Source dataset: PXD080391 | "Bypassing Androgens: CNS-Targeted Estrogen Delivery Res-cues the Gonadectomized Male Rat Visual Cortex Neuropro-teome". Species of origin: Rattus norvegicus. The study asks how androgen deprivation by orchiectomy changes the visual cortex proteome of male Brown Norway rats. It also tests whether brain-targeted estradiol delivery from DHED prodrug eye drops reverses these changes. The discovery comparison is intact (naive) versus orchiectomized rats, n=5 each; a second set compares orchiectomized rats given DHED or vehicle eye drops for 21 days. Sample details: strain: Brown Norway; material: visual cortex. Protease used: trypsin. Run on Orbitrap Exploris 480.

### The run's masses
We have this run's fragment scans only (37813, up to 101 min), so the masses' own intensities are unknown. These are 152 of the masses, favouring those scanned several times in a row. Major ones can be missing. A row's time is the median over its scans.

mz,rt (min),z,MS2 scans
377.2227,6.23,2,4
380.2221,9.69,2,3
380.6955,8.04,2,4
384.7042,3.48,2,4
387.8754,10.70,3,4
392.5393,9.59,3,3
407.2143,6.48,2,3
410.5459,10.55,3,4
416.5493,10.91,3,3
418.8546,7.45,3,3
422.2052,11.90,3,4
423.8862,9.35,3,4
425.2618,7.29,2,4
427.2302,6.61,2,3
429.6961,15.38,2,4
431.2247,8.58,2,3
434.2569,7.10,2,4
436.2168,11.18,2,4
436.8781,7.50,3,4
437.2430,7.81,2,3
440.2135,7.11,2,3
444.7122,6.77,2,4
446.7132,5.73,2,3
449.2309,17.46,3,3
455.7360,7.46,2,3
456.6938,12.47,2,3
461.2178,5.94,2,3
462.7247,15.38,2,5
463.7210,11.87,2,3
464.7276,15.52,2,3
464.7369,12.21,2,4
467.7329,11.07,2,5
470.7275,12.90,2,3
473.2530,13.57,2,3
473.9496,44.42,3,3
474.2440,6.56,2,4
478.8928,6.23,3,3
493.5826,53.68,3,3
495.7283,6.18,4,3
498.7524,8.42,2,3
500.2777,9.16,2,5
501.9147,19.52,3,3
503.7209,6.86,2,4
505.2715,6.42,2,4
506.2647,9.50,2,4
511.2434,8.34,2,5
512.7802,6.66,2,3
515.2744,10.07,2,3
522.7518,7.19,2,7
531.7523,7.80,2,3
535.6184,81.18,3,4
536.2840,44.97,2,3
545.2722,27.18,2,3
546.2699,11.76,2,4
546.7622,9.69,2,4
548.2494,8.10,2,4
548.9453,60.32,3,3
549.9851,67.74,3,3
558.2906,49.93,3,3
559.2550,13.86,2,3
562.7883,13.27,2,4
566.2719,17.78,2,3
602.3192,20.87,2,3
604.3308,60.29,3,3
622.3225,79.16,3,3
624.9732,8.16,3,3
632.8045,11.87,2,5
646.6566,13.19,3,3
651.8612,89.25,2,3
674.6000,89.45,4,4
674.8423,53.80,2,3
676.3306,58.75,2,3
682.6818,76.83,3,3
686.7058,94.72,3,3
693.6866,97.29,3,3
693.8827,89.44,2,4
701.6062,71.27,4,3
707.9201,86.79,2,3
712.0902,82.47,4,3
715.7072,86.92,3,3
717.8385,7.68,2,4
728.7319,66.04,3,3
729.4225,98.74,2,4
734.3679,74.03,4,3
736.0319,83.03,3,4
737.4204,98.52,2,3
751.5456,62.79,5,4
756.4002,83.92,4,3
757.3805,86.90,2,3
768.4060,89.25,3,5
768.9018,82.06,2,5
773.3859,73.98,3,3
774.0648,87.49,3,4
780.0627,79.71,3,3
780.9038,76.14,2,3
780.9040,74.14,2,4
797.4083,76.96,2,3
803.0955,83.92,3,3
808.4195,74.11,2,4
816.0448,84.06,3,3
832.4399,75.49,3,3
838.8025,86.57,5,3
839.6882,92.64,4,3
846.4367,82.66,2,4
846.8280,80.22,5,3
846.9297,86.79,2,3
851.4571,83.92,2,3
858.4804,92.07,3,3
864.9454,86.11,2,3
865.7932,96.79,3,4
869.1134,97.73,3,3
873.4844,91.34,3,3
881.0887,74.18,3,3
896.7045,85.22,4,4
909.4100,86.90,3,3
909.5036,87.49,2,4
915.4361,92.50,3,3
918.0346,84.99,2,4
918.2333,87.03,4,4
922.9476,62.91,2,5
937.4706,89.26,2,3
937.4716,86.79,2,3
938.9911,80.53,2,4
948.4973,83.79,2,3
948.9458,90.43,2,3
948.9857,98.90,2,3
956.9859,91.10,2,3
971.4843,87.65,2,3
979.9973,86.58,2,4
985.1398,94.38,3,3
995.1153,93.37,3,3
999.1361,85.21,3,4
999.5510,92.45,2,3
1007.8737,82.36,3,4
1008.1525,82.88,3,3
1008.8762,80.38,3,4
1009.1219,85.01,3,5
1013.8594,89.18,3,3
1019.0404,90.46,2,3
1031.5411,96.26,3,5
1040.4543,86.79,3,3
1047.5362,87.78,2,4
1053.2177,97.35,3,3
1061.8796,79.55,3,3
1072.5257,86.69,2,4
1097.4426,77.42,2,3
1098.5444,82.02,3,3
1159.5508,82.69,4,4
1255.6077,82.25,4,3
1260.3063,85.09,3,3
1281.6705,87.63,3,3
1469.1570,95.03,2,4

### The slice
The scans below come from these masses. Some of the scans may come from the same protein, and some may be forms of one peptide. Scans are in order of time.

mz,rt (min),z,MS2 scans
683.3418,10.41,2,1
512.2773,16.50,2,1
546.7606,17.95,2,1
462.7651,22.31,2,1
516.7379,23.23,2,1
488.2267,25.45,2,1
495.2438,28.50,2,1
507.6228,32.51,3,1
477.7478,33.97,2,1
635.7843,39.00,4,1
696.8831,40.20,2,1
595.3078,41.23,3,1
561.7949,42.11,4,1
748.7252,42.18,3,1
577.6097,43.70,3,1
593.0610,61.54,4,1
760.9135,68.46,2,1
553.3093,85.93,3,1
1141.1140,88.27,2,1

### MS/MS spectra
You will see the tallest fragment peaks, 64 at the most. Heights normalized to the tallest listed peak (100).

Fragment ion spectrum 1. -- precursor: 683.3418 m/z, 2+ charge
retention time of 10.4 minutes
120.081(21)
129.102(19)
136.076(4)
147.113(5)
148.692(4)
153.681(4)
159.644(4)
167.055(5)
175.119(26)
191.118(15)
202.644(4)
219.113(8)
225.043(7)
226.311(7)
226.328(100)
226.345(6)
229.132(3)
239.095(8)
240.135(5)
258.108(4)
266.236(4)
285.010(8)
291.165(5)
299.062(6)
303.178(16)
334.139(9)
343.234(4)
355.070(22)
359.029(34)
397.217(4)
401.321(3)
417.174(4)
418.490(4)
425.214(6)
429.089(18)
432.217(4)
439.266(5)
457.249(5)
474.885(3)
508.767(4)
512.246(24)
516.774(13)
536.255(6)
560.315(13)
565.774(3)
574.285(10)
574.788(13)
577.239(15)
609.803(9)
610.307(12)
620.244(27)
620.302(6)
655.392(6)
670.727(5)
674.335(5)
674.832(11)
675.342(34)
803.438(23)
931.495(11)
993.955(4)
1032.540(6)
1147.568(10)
Peak identities: 175.119 y_1 +R; 303.178 y_2 +Q; 432.217 y_3 +E; 560.315 y_4 +K; 675.342 y_5 +D; 803.438 y_6 +K; 931.495 y_7 +Q; 1032.540 y_8 +T; 516.774 y_8²⁺; 1147.568 y_9 +D; 574.285 y_9²⁺; 609.803 y_10²⁺ +A; 219.113 b_2 +FA; 334.139 b_3 +D; 457.249 y_7-H2O²⁺; 565.774 y_9-NH3²⁺; 417.174 b_4-H2O; 191.118 a_2; 674.335 p-H2O²⁺; 674.832 p-NH3²⁺; 120.081 imm F; 574.788 y_9²⁺ iso1; 610.307 y_10²⁺ iso1
Peptide: FADTQKDKEQR
Probability: 99%

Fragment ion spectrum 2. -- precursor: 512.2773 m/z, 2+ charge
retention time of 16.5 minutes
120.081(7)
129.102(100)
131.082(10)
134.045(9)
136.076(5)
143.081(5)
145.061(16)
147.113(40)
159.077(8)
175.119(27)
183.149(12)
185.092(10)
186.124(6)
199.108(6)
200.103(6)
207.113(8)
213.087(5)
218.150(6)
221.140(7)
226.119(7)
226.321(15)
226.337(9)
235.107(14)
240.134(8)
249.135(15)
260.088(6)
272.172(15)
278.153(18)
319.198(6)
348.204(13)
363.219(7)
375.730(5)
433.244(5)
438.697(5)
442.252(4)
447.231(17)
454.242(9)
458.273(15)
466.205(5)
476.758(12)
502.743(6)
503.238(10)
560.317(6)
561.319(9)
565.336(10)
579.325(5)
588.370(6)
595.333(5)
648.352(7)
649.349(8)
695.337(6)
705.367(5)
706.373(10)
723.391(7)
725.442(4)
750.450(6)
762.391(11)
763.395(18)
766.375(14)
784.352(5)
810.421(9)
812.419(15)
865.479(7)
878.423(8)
Peak identities: 147.113 y_1 +K; 218.150 y_2 +A; 319.198 y_3 +T; 565.336 y_5 +FV; 750.450 y_7 +GK; 375.730 y_7²⁺; 865.479 y_8 +N(+0.98); 433.244 y_8²⁺; 476.758 y_9²⁺ +S; 159.077 b_2 +AS; 129.102 y_1-H2O; 131.082 a_2; 120.081 imm F
Peptide: ASN(+0.98)GKFVTAK
Probability: 99%

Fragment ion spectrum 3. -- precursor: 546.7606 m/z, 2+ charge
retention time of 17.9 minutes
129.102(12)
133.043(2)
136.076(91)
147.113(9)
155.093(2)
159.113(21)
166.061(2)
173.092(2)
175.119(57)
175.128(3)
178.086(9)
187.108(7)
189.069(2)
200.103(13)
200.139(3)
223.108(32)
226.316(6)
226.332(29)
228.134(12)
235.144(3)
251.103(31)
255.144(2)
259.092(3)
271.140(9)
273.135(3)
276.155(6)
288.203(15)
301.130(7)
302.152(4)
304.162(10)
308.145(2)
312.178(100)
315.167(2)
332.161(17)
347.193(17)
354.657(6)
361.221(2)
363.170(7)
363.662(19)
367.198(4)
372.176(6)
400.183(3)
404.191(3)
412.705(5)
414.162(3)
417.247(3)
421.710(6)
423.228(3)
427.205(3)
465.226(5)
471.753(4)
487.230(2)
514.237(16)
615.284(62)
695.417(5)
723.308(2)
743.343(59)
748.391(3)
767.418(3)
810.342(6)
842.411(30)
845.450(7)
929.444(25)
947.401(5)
Peak identities: 175.119 y_1 +R; 312.178 y_2 +H; 427.205 y_3 +D; 514.237 y_4 +S; 615.284 y_5 +T; 308.145 y_5²⁺; 743.343 y_6 +Q; 372.176 y_6²⁺; 842.411 y_7 +V; 421.710 y_7²⁺; 929.444 y_8 +S; 465.226 y_8²⁺; 251.103 b_2 +YS; 363.170 y_6-H2O²⁺; 363.662 y_6-NH3²⁺; 412.705 y_7-H2O²⁺; 332.161 b_3-H2O; 223.108 a_2; 159.113 internal-SV-CO; 187.108 internal-SV; 200.139 internal-VQ-CO; 228.134 internal-VQ; 315.167 internal-SVQ; 136.076 imm Y
Peptide: YSVQTSDHR
Probability: 90%

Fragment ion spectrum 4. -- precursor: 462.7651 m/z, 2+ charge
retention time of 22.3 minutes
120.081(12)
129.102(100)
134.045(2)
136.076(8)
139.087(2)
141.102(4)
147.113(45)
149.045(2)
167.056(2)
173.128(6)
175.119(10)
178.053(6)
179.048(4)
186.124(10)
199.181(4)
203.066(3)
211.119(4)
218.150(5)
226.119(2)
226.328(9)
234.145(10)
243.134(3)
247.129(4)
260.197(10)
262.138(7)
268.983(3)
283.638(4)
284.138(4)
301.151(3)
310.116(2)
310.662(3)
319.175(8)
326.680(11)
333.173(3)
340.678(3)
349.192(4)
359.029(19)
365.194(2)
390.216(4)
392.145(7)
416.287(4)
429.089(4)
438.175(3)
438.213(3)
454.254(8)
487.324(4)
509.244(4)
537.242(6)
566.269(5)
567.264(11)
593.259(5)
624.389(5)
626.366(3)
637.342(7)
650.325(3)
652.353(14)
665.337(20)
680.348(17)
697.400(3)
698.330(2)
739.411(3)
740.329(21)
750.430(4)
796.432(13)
Peak identities: 147.113 y_1 +K; 260.197 y_2 +L; 416.287 y_4 +GV; 487.324 y_5 +A; 624.389 y_6 +H; 739.411 y_7 +D; 796.432 y_8 +G; 186.124 b_2 +KG; 301.151 b_3 +D; 438.213 b_4 +H; 509.244 b_5 +A; 566.269 b_6 +G; 283.638 b_6²⁺; 665.337 b_7 +V; 333.173 b_7²⁺; 129.102 y_1-H2O; 637.342 a_7; 454.254 p-NH3²⁺; 310.116 internal-GDH; 365.194 internal-HAGV
Peptide: KGDHAGVLK
Probability: 99%

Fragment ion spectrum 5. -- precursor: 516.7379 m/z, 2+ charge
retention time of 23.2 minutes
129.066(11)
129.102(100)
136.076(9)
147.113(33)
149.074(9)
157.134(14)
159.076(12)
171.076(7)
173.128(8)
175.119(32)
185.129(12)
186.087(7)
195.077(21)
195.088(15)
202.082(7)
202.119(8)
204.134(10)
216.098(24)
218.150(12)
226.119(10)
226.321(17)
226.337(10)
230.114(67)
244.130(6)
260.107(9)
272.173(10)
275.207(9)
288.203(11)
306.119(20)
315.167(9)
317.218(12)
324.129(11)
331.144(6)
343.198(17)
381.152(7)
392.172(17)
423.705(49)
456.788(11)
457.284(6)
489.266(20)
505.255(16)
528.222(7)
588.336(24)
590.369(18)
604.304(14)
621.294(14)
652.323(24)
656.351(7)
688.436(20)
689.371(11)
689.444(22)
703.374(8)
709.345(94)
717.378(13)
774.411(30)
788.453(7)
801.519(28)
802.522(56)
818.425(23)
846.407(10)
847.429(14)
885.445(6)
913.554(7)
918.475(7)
Peak identities: 175.119 y_1 +R; 392.172 y_3 +GC(+57.02); 505.255 y_4 +I; 652.323 y_5 +F; 709.345 y_6 +G; 846.407 y_7 +H; 423.705 y_7²⁺; 324.129 b_3 +GEH; 381.152 b_4 +G; 528.222 b_5 +F; 306.119 b_3-H2O; 159.076 a_2; 331.144 internal-IGC(+57.02)
Peptide: GEHGFIGC(+57.02)R
Probability: 99%

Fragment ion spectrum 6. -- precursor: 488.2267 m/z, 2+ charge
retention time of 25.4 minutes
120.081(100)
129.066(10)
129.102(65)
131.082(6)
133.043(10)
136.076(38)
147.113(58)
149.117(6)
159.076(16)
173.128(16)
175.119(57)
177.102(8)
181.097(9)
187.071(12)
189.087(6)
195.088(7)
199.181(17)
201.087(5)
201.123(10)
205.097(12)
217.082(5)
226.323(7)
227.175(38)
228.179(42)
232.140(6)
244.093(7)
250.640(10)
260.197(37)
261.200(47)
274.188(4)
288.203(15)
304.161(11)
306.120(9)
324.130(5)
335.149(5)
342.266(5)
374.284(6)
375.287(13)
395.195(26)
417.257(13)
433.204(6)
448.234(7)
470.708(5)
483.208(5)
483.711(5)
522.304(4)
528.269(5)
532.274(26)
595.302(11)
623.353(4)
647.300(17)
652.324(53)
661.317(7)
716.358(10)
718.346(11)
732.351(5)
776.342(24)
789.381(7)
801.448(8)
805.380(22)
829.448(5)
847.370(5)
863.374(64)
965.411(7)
Relative to scan 5, the neutral mass is about 57.02 Da lighter. The peaks in common include scan 5's b_3 and y_1. Shifted by that mass: that scan's y_3 to 335.149, y_4 to 448.234, y_5 to 595.302, y_6 to 652.324, y_7 to 789.381.
Peak identities: 175.119 y_1 +R; 335.149 y_3 +GC; 448.234 y_4 +I; 595.302 y_5 +F; 652.324 y_6 +G; 789.381 y_7 +H; 395.195 y_7²⁺; 187.071 b_2 +GE; 324.130 b_3 +H; 306.120 b_3-H2O; 159.076 a_2; 120.081 imm F
Peptide: GEHGFIGCR
Probability: 99%

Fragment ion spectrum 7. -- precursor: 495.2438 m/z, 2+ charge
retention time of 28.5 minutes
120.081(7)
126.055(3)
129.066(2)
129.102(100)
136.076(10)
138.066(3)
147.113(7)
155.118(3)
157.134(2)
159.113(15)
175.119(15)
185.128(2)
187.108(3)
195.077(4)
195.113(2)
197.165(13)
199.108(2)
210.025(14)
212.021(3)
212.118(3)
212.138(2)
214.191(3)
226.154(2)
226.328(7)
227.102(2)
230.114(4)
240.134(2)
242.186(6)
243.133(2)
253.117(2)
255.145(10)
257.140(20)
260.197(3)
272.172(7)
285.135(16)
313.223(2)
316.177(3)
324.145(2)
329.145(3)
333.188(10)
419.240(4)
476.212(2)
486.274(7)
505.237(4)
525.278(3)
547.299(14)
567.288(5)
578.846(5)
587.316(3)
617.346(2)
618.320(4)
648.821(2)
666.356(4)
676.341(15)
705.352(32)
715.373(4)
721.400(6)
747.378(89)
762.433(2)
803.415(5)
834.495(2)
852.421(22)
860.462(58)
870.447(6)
Peak identities: 175.119 y_1 +R; 333.188 y_3 +AS; 505.237 y_5 +GD; 618.320 y_6 +I; 705.352 y_7 +S; 852.421 y_8 +F; 285.135 b_2 +HF; 257.140 a_2; 120.081 imm F
Peptide: HFSIGDASR
Probability: 99%
Probably co-isolated: KLAEQFPR/2 at m/z 494.78, with 242.186 b_2; 272.172 y_2; 313.223 b_3; 419.240 y_3; 547.299 y_4; 676.341 y_5; 747.378 y_6; 860.462 y_7

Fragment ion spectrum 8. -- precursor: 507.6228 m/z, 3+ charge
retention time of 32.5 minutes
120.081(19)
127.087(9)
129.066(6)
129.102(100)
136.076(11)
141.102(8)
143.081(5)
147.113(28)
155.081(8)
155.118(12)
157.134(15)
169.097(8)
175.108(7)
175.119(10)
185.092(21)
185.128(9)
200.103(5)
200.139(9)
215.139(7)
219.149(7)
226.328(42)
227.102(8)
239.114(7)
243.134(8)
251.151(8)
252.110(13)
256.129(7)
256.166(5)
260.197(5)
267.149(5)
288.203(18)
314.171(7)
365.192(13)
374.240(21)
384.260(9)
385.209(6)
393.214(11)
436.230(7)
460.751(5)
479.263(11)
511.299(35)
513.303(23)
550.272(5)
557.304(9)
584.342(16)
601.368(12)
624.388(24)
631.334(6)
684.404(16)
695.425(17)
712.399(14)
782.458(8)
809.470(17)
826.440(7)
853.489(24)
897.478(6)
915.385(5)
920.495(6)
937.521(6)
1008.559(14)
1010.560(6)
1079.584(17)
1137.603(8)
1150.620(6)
Peak identities: 147.113 y_1 +K; 260.197 y_2 +I; 374.240 y_3 +N; 511.299 y_4 +H; 624.388 y_5 +L; 695.425 y_6 +A; 809.470 y_7 +N; 937.521 y_8 +Q; 1008.559 y_9 +A; 1137.603 y_10 +E; 200.139 b_2 +KA; 384.260 b_4 +AL; 513.303 b_5 +E; 584.342 b_6 +A; 712.399 b_7 +Q; 826.440 b_8 +N; 897.478 b_9 +A; 1010.560 b_10 +L; 631.334 b_12²⁺ +HN; 129.102 y_1-H2O; 920.495 y_8-NH3; 460.751 y_8-NH3²⁺; 127.087 b_3-H2O²⁺; 684.404 a_7; 256.166 internal-AAL; 314.171 internal-ALE; 365.192 internal-LHN; 385.209 internal-AALE; 436.230 internal-NALH
Peptide: KAALEAQNALHNIK
Probability: 99%

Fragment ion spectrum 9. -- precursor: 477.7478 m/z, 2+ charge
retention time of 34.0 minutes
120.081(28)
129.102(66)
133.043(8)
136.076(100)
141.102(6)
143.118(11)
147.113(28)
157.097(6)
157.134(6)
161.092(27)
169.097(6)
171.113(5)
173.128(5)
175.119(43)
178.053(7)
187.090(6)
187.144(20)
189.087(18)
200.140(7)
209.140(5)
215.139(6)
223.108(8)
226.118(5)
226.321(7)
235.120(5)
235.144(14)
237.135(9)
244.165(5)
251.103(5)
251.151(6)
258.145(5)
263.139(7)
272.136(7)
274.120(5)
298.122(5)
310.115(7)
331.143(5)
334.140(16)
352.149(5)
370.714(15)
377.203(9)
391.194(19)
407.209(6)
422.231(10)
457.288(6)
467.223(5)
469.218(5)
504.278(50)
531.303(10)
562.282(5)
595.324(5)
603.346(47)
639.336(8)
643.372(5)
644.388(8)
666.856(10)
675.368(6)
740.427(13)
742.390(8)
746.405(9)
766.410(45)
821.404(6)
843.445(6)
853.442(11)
Peak identities: 175.119 y_1 +R; 391.194 y_3 +SE; 504.278 y_4 +L; 603.346 y_5 +V; 766.410 y_6 +Y; 853.442 y_7 +S; 189.087 b_2 +TS; 352.149 b_3 +Y; 334.140 b_3-H2O; 161.092 a_2; 223.108 internal-SY-CO; 235.144 internal-YV-CO; 251.103 internal-SY; 263.139 internal-YV; 136.076 imm Y
Peptide: TSYVLSER
Probability: 99%

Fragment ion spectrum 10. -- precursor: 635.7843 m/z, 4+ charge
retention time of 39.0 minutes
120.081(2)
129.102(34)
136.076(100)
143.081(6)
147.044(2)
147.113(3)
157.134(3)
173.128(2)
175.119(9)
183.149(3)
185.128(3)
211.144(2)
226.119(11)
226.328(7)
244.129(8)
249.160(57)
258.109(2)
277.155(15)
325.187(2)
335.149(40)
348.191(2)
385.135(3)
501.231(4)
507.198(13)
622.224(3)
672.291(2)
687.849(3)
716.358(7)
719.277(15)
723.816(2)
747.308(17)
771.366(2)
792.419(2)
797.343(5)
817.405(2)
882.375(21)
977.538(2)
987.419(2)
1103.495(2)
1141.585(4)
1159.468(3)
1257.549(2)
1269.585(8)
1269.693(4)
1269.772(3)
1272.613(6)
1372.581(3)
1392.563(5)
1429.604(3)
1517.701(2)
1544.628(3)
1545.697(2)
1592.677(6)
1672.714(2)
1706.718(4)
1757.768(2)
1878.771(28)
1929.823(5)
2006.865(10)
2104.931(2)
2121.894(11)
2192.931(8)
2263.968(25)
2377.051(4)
Peak identities: 175.119 y_1 +R; 335.149 y_2 +C(+57.02); 507.198 y_4 +GD; 622.224 y_5 +D; 719.277 y_6 +P; 1103.495 y_9 +REV; 1392.563 y_11 +C(+57.02)E; 747.308 y_12²⁺ +T; 1592.677 y_13 +V; 1706.718 y_14 +N; 882.375 y_15²⁺ +G; 1878.771 y_16 +D; 2006.865 y_17 +K; 2121.894 y_18 +D; 2192.931 y_19 +A; 2263.968 y_20 +A; 2377.051 y_21 +L; 277.155 b_2 +YL; 348.191 b_3 +A; 249.160 a_2; 143.081 internal-AA; 157.134 internal-LA-CO; 185.128 internal-LA; 244.129 internal-DK; 258.109 internal-AAD; 385.135 internal-PDGD; 136.076 imm Y
Peptide: YLAADKDGNVTC(+57.02)EREVPDGDC(+57.02)R
Probability: 99%

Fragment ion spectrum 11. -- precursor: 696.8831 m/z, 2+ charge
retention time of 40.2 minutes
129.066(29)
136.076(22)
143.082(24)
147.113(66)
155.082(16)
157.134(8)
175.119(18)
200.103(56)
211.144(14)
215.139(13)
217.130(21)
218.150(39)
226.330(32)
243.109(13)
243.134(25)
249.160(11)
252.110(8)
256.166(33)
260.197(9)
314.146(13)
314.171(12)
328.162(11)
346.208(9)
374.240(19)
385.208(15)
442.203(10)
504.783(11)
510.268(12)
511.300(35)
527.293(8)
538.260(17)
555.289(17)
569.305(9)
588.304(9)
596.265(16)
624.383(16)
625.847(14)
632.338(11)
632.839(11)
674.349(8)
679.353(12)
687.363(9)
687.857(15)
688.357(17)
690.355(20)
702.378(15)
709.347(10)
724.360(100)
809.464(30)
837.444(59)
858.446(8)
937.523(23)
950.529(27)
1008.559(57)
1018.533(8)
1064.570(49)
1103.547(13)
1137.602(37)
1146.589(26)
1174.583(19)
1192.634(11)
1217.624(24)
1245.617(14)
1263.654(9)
Compared with scan 8, the neutral mass is about 128.09 Da lighter. The peaks in common include that scan's y_2, y_3, y_4, y_5, y_7, y_8, y_9 and y_10. Shifted by that mass: that scan's b_4 to 256.166 (b_3 here), b_5 to 385.208 (b_4 here).
Peak identities: 147.113 y_1 +K; 260.197 y_2 +I; 374.240 y_3 +N; 511.300 y_4 +H; 624.383 y_5 +L; 809.464 y_7 +NA; 937.523 y_8 +Q; 1008.559 y_9 +A; 504.783 y_9²⁺; 1137.602 y_10 +E; 569.305 y_10²⁺; 625.847 y_11²⁺ +L; 143.082 b_2 +AA; 256.166 b_3 +L; 385.208 b_4 +E; 510.268 b_10²⁺; 314.146 internal-AQN; 314.171 internal-ALE
Peptide: AALEAQNALHNIK
Probability: 99%

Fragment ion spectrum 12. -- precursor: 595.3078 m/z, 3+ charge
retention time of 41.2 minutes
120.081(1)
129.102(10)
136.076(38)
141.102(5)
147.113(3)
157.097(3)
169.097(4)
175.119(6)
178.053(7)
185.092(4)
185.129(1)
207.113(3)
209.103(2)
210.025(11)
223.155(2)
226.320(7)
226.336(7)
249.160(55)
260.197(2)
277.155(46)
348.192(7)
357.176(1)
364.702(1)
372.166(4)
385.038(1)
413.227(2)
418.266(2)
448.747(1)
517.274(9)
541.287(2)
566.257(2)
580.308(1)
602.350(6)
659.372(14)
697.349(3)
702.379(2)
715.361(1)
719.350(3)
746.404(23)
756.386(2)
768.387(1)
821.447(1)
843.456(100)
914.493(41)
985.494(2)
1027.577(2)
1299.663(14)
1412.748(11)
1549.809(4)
Peak identities: 175.119 y_1 +R; 702.379 y_6; 985.494 y_9 +PAD; 1299.663 y_12 +SAR; 1412.748 y_13 +L; 1549.809 y_14 +H; 517.274 y_14³⁺; 372.166 b_3 +YAH; 207.113 a_2; 136.076 imm Y
Peptide: YAHLSARPADEIAVDR
Probability: 90%

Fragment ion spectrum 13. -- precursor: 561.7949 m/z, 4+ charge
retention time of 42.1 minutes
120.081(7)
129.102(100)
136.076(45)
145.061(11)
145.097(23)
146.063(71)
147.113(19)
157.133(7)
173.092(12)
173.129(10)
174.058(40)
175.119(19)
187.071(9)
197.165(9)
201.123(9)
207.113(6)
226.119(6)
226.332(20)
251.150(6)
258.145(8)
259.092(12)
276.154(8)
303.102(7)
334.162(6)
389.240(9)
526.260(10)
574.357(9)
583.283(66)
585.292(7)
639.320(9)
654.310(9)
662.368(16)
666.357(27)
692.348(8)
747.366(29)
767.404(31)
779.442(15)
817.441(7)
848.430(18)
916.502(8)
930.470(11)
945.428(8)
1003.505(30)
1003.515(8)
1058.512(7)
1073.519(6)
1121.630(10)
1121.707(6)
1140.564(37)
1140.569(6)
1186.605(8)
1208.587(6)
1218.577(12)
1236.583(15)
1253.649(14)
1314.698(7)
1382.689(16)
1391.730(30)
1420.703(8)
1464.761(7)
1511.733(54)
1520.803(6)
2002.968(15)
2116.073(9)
Peak identities: 175.119 y_1 +R; 666.357 y_5; 779.442 y_6 +L; 916.502 y_7 +H; 1464.761 y_12; 173.092 b_2 +TA; 334.162 b_6²⁺; 145.097 a_2; 120.081 imm F; 136.076 imm Y
Peptide: TANKDHLVTAYNHLFESKR
Probability: 90%

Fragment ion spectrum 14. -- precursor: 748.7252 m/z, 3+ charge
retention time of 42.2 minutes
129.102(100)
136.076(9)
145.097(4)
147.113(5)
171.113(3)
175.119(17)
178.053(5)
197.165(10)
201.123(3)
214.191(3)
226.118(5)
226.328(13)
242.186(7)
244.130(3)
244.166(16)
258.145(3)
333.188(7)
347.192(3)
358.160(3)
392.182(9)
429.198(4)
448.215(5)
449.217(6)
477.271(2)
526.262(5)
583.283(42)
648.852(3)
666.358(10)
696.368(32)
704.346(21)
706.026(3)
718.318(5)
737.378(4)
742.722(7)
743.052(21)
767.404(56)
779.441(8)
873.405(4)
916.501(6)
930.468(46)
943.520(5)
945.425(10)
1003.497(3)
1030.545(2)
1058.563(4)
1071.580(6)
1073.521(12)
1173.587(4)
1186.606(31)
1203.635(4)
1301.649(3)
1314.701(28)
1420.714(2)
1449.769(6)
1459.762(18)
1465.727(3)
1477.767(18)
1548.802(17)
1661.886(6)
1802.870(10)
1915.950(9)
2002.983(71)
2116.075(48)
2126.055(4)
The same neutral mass as scan 13, at another charge and at about the same time. Recurring here: that scan's y_1, y_5, y_6 and y_7.
Peak identities: 175.119 y_1 +R; 666.358 y_5; 779.441 y_6 +L; 916.501 y_7 +H; 1030.545 y_8 +N; 1465.727 b_13; 145.097 a_2; 742.722 p-H2O³⁺; 743.052 p-NH3³⁺; 136.076 imm Y
Peptide: TANKDHLVTAYNHLFESKR
Probability: 90%

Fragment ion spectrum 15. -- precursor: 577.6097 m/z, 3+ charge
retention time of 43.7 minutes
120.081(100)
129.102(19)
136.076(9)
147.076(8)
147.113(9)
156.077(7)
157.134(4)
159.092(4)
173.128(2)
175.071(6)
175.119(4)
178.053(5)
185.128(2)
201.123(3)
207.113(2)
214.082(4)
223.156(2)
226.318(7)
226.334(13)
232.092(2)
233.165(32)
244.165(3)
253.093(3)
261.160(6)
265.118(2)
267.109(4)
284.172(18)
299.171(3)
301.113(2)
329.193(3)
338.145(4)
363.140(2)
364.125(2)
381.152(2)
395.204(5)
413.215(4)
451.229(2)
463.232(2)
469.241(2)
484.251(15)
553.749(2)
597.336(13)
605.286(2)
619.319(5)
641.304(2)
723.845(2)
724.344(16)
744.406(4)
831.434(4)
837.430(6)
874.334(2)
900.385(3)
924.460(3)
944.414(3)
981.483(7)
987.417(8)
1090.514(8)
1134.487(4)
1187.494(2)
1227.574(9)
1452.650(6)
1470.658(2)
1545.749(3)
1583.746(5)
Peak identities: 147.113 y_1 +K; 284.172 y_2 +H; 413.215 y_3 +E; 207.113 y_3²⁺; 484.251 y_4 +A; 597.336 y_5 +L; 299.171 y_5²⁺; 744.406 y_6 +F; 831.434 y_7 +S; 1090.514 y_10 +GSD; 1227.574 y_11 +H; 1470.658 y_13 +QD; 1583.746 y_14 +L; 261.160 b_2 +FL; 641.304 b_5 +QDH; 900.385 b_8 +GSD; 987.417 b_9 +S; 1134.487 b_10 +F; 129.102 y_1-H2O; 395.204 y_3-H2O; 605.286 y_11-H2O²⁺; 1452.650 y_13-H2O; 233.165 a_2; 157.134 internal-LA-CO; 185.128 internal-LA; 253.093 internal-DH; 267.109 internal-EH; 338.145 internal-AEH; 381.152 internal-QDH; 451.229 internal-LAEH; 120.081 imm F
Peptide: FLQDHGSDSFLAEHK
Probability: 99%
Probably co-isolated: SSGSLFNNAMK/2 at m/z 578.28, with 175.071 b_2; 232.092 b_3; 463.232 y_4; 724.344 y_6; 837.430 y_7; 924.460 y_8; 981.483 y_9

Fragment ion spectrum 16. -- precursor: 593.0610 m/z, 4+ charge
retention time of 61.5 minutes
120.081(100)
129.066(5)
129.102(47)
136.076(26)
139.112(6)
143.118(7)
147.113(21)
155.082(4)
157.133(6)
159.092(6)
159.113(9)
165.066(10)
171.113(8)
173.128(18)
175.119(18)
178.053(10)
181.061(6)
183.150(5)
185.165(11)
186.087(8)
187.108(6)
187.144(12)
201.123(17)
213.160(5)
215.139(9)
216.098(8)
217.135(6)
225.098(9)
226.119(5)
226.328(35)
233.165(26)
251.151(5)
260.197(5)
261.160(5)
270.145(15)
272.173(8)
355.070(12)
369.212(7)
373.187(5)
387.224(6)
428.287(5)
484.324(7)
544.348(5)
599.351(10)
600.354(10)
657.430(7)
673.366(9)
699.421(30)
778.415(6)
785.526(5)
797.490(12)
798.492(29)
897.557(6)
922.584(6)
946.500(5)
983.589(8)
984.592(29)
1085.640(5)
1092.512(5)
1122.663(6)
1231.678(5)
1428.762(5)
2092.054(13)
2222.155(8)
Against scan 15, this peptide measures about 638.41 Da heavier. Shared peaks include that scan's b_2 and y_1. Shifted by that mass: scan 15's y_2 to 922.584 (y_8 here), y_4 to 1122.663 (y_10 here), y_14 to 2222.155 (y_20 here).
Peak identities: 147.113 y_1 +K; 260.197 y_2 +I; 544.348 y_5 +LGN; 657.430 y_6 +L; 785.526 y_7 +K; 922.584 y_8 +H; 1122.663 y_10 +AE; 2222.155 y_20; 261.160 b_2 +FL; 129.102 y_1-H2O; 233.165 a_2; 120.081 imm F
Peptide: FLQDHGSDSFLAEHKLLGNIK
Probability: 90%
Probably co-isolated: VTSVVVDIVPR/2 at m/z 592.36, with 175.119 y_1; 201.123 b_2; 272.173 y_2; 387.224 b_4; 484.324 y_4; 599.351 y_5; 797.490 y_7; 983.589 y_9

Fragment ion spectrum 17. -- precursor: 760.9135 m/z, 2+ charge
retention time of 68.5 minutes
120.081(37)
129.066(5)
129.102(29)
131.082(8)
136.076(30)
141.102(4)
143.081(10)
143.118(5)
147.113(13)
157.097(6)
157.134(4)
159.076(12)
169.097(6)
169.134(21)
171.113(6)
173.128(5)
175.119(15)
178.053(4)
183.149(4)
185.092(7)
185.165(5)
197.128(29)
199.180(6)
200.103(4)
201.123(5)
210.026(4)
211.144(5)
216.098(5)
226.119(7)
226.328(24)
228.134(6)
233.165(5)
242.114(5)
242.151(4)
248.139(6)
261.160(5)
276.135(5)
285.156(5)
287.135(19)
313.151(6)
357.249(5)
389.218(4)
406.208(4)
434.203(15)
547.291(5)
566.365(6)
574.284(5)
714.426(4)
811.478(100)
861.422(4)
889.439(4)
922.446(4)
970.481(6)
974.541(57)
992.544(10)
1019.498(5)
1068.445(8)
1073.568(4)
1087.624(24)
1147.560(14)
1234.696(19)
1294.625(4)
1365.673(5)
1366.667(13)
Peak identities: 175.119 y_1 +R; 714.426 y_6; 811.478 y_7 +P; 974.541 y_8 +Y; 1087.624 y_9 +L; 1234.696 y_10 +F; 159.076 b_2 +SA; 287.135 b_3 +Q; 434.203 b_4 +F; 547.291 b_5 +L; 861.422 b_8-NH3; 131.082 a_2; 406.208 a_4; 141.102 internal-PA-CO; 169.097 internal-PA; 200.103 internal-AQ; 228.134 internal-VQ; 233.165 internal-FL-CO; 242.151 internal-QL; 248.139 internal-QF-CO; 261.160 internal-FL; 276.135 internal-QF; 389.218 internal-QFL; 120.081 imm F; 136.076 imm Y
Peptide: SAQFLYPAVQLQR
Probability: 99%
Probably co-isolated: IGNFTIQNVFPQSDGDSSKVK/3 at m/z 761.05, with 147.113 y_1; 171.113 b_2; 285.156 b_3; 922.446 y_9; 1147.560 y_11; 1294.625 y_12

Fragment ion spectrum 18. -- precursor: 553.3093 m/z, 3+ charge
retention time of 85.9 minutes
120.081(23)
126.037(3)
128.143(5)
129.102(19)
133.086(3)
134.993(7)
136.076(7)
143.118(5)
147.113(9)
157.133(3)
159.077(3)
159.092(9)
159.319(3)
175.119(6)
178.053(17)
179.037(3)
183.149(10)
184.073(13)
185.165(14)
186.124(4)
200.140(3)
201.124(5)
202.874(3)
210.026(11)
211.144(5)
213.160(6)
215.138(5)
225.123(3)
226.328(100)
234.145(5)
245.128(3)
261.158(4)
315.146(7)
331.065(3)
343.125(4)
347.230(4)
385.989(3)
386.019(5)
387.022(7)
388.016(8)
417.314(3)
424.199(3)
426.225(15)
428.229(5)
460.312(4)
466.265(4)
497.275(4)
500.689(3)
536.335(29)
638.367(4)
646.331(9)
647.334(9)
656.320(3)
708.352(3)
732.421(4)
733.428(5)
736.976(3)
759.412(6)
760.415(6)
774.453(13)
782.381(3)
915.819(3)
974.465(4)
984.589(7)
Peak identities: 147.113 y_1 +K; 234.145 y_2 +S; 347.230 y_3 +I; 460.312 y_4 +L; 774.453 y_6 +WQ; 984.589 y_8 +PI; 213.160 b_2 +LV; 129.102 y_1-H2O; 656.320 b_7-H2O; 185.165 a_2; 159.092 imm W
Peptide: LVDSSATPIWQLISK
Probability: 90%

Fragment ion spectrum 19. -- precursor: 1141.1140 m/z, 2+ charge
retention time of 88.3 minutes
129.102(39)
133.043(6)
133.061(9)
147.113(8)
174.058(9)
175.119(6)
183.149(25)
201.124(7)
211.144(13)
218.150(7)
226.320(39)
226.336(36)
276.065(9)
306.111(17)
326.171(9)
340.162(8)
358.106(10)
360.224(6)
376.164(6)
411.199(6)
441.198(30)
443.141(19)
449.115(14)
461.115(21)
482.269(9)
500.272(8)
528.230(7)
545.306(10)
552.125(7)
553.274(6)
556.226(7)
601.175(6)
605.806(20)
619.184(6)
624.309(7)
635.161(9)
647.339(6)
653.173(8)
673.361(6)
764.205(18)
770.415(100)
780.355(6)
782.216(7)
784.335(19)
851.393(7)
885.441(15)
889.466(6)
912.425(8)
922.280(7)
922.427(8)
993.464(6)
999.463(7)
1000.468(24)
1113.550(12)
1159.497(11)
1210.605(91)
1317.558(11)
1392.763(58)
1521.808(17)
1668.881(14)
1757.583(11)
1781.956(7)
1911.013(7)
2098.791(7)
Peak identities: 175.119 y_1 +R; 1392.763 y_12; 1521.808 y_13 +E; 1668.881 y_14 +F; 1781.956 y_15 +L; 1911.013 y_16 +E; 500.272 b_4; 889.466 b_7 +LFE
Peptide: ELKELFEPYGAVYQINVLR
Probability: 90%

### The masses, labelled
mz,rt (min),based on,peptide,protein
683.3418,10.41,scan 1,FADTQKDKEQR,Celf2
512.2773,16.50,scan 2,ASN(+0.98)GKFVTAK,Fscn1
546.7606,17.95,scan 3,YSVQTSDHR,Fscn1
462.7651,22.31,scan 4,KGDHAGVLK,Fscn1
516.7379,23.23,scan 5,GEHGFIGC(+57.02)R,Fscn1
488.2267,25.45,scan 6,GEHGFIGCR,Fscn1
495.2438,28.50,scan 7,HFSIGDASR,Ubl4a
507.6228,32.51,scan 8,KAALEAQNALHNIK,Celf2
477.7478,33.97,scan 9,TSYVLSER,Man2c1
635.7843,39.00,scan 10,YLAADKDGNVTC(+57.02)EREVPDGDC(+57.02)R,Fscn1
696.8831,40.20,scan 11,AALEAQNALHNIK,Celf2
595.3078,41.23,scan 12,YAHLSARPADEIAVDR,Fscn1
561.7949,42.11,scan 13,TANKDHLVTAYNHLFESKR,Fkbp3
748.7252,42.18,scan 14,TANKDHLVTAYNHLFESKR,Fkbp3
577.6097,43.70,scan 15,FLQDHGSDSFLAEHK,Fkbp3
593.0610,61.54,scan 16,FLQDHGSDSFLAEHKLLGNIK,Fkbp3
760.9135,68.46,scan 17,SAQFLYPAVQLQR,Man2c1
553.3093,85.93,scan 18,LVDSSATPIWQLISK,Ubl4a
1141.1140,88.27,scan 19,ELKELFEPYGAVYQINVLR,Celf2

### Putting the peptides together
- Scans 1, 8, 11 and 19: 4 peptides of CUGBP Elav-like family member 2 (Celf2, Q792H5). These scans cover residues 55-73, 94-107 and 209-219 of its 508 residues.
- Scans 2, 3, 4, 5, 6, 10 and 12: 6 peptides of Fascin (Fscn1, P85845). These scans cover residues 69-90, 152-167, 186-194, 349-358, 390-398 and 471-479 of its 493 residues.
- Scans 7 and 18: 2 peptides of Ubiquitin-like protein 4A (Ubl4a, B2GV38). These scans cover residues 87-101 and 106-114 of its 157 residues.
- Scans 9 and 17: 2 peptides of Alpha-mannosidase 2C1 (Man2c1, P21139). These scans cover residues 125-132 and 553-565 of its 1040 residues.
- Scans 13, 14, 15 and 16: 3 peptides of peptidylprolyl isomerase (Fkbp3, A0A8I6AGJ8). These scans cover residues 28-48 and 53-71 of its 251 residues.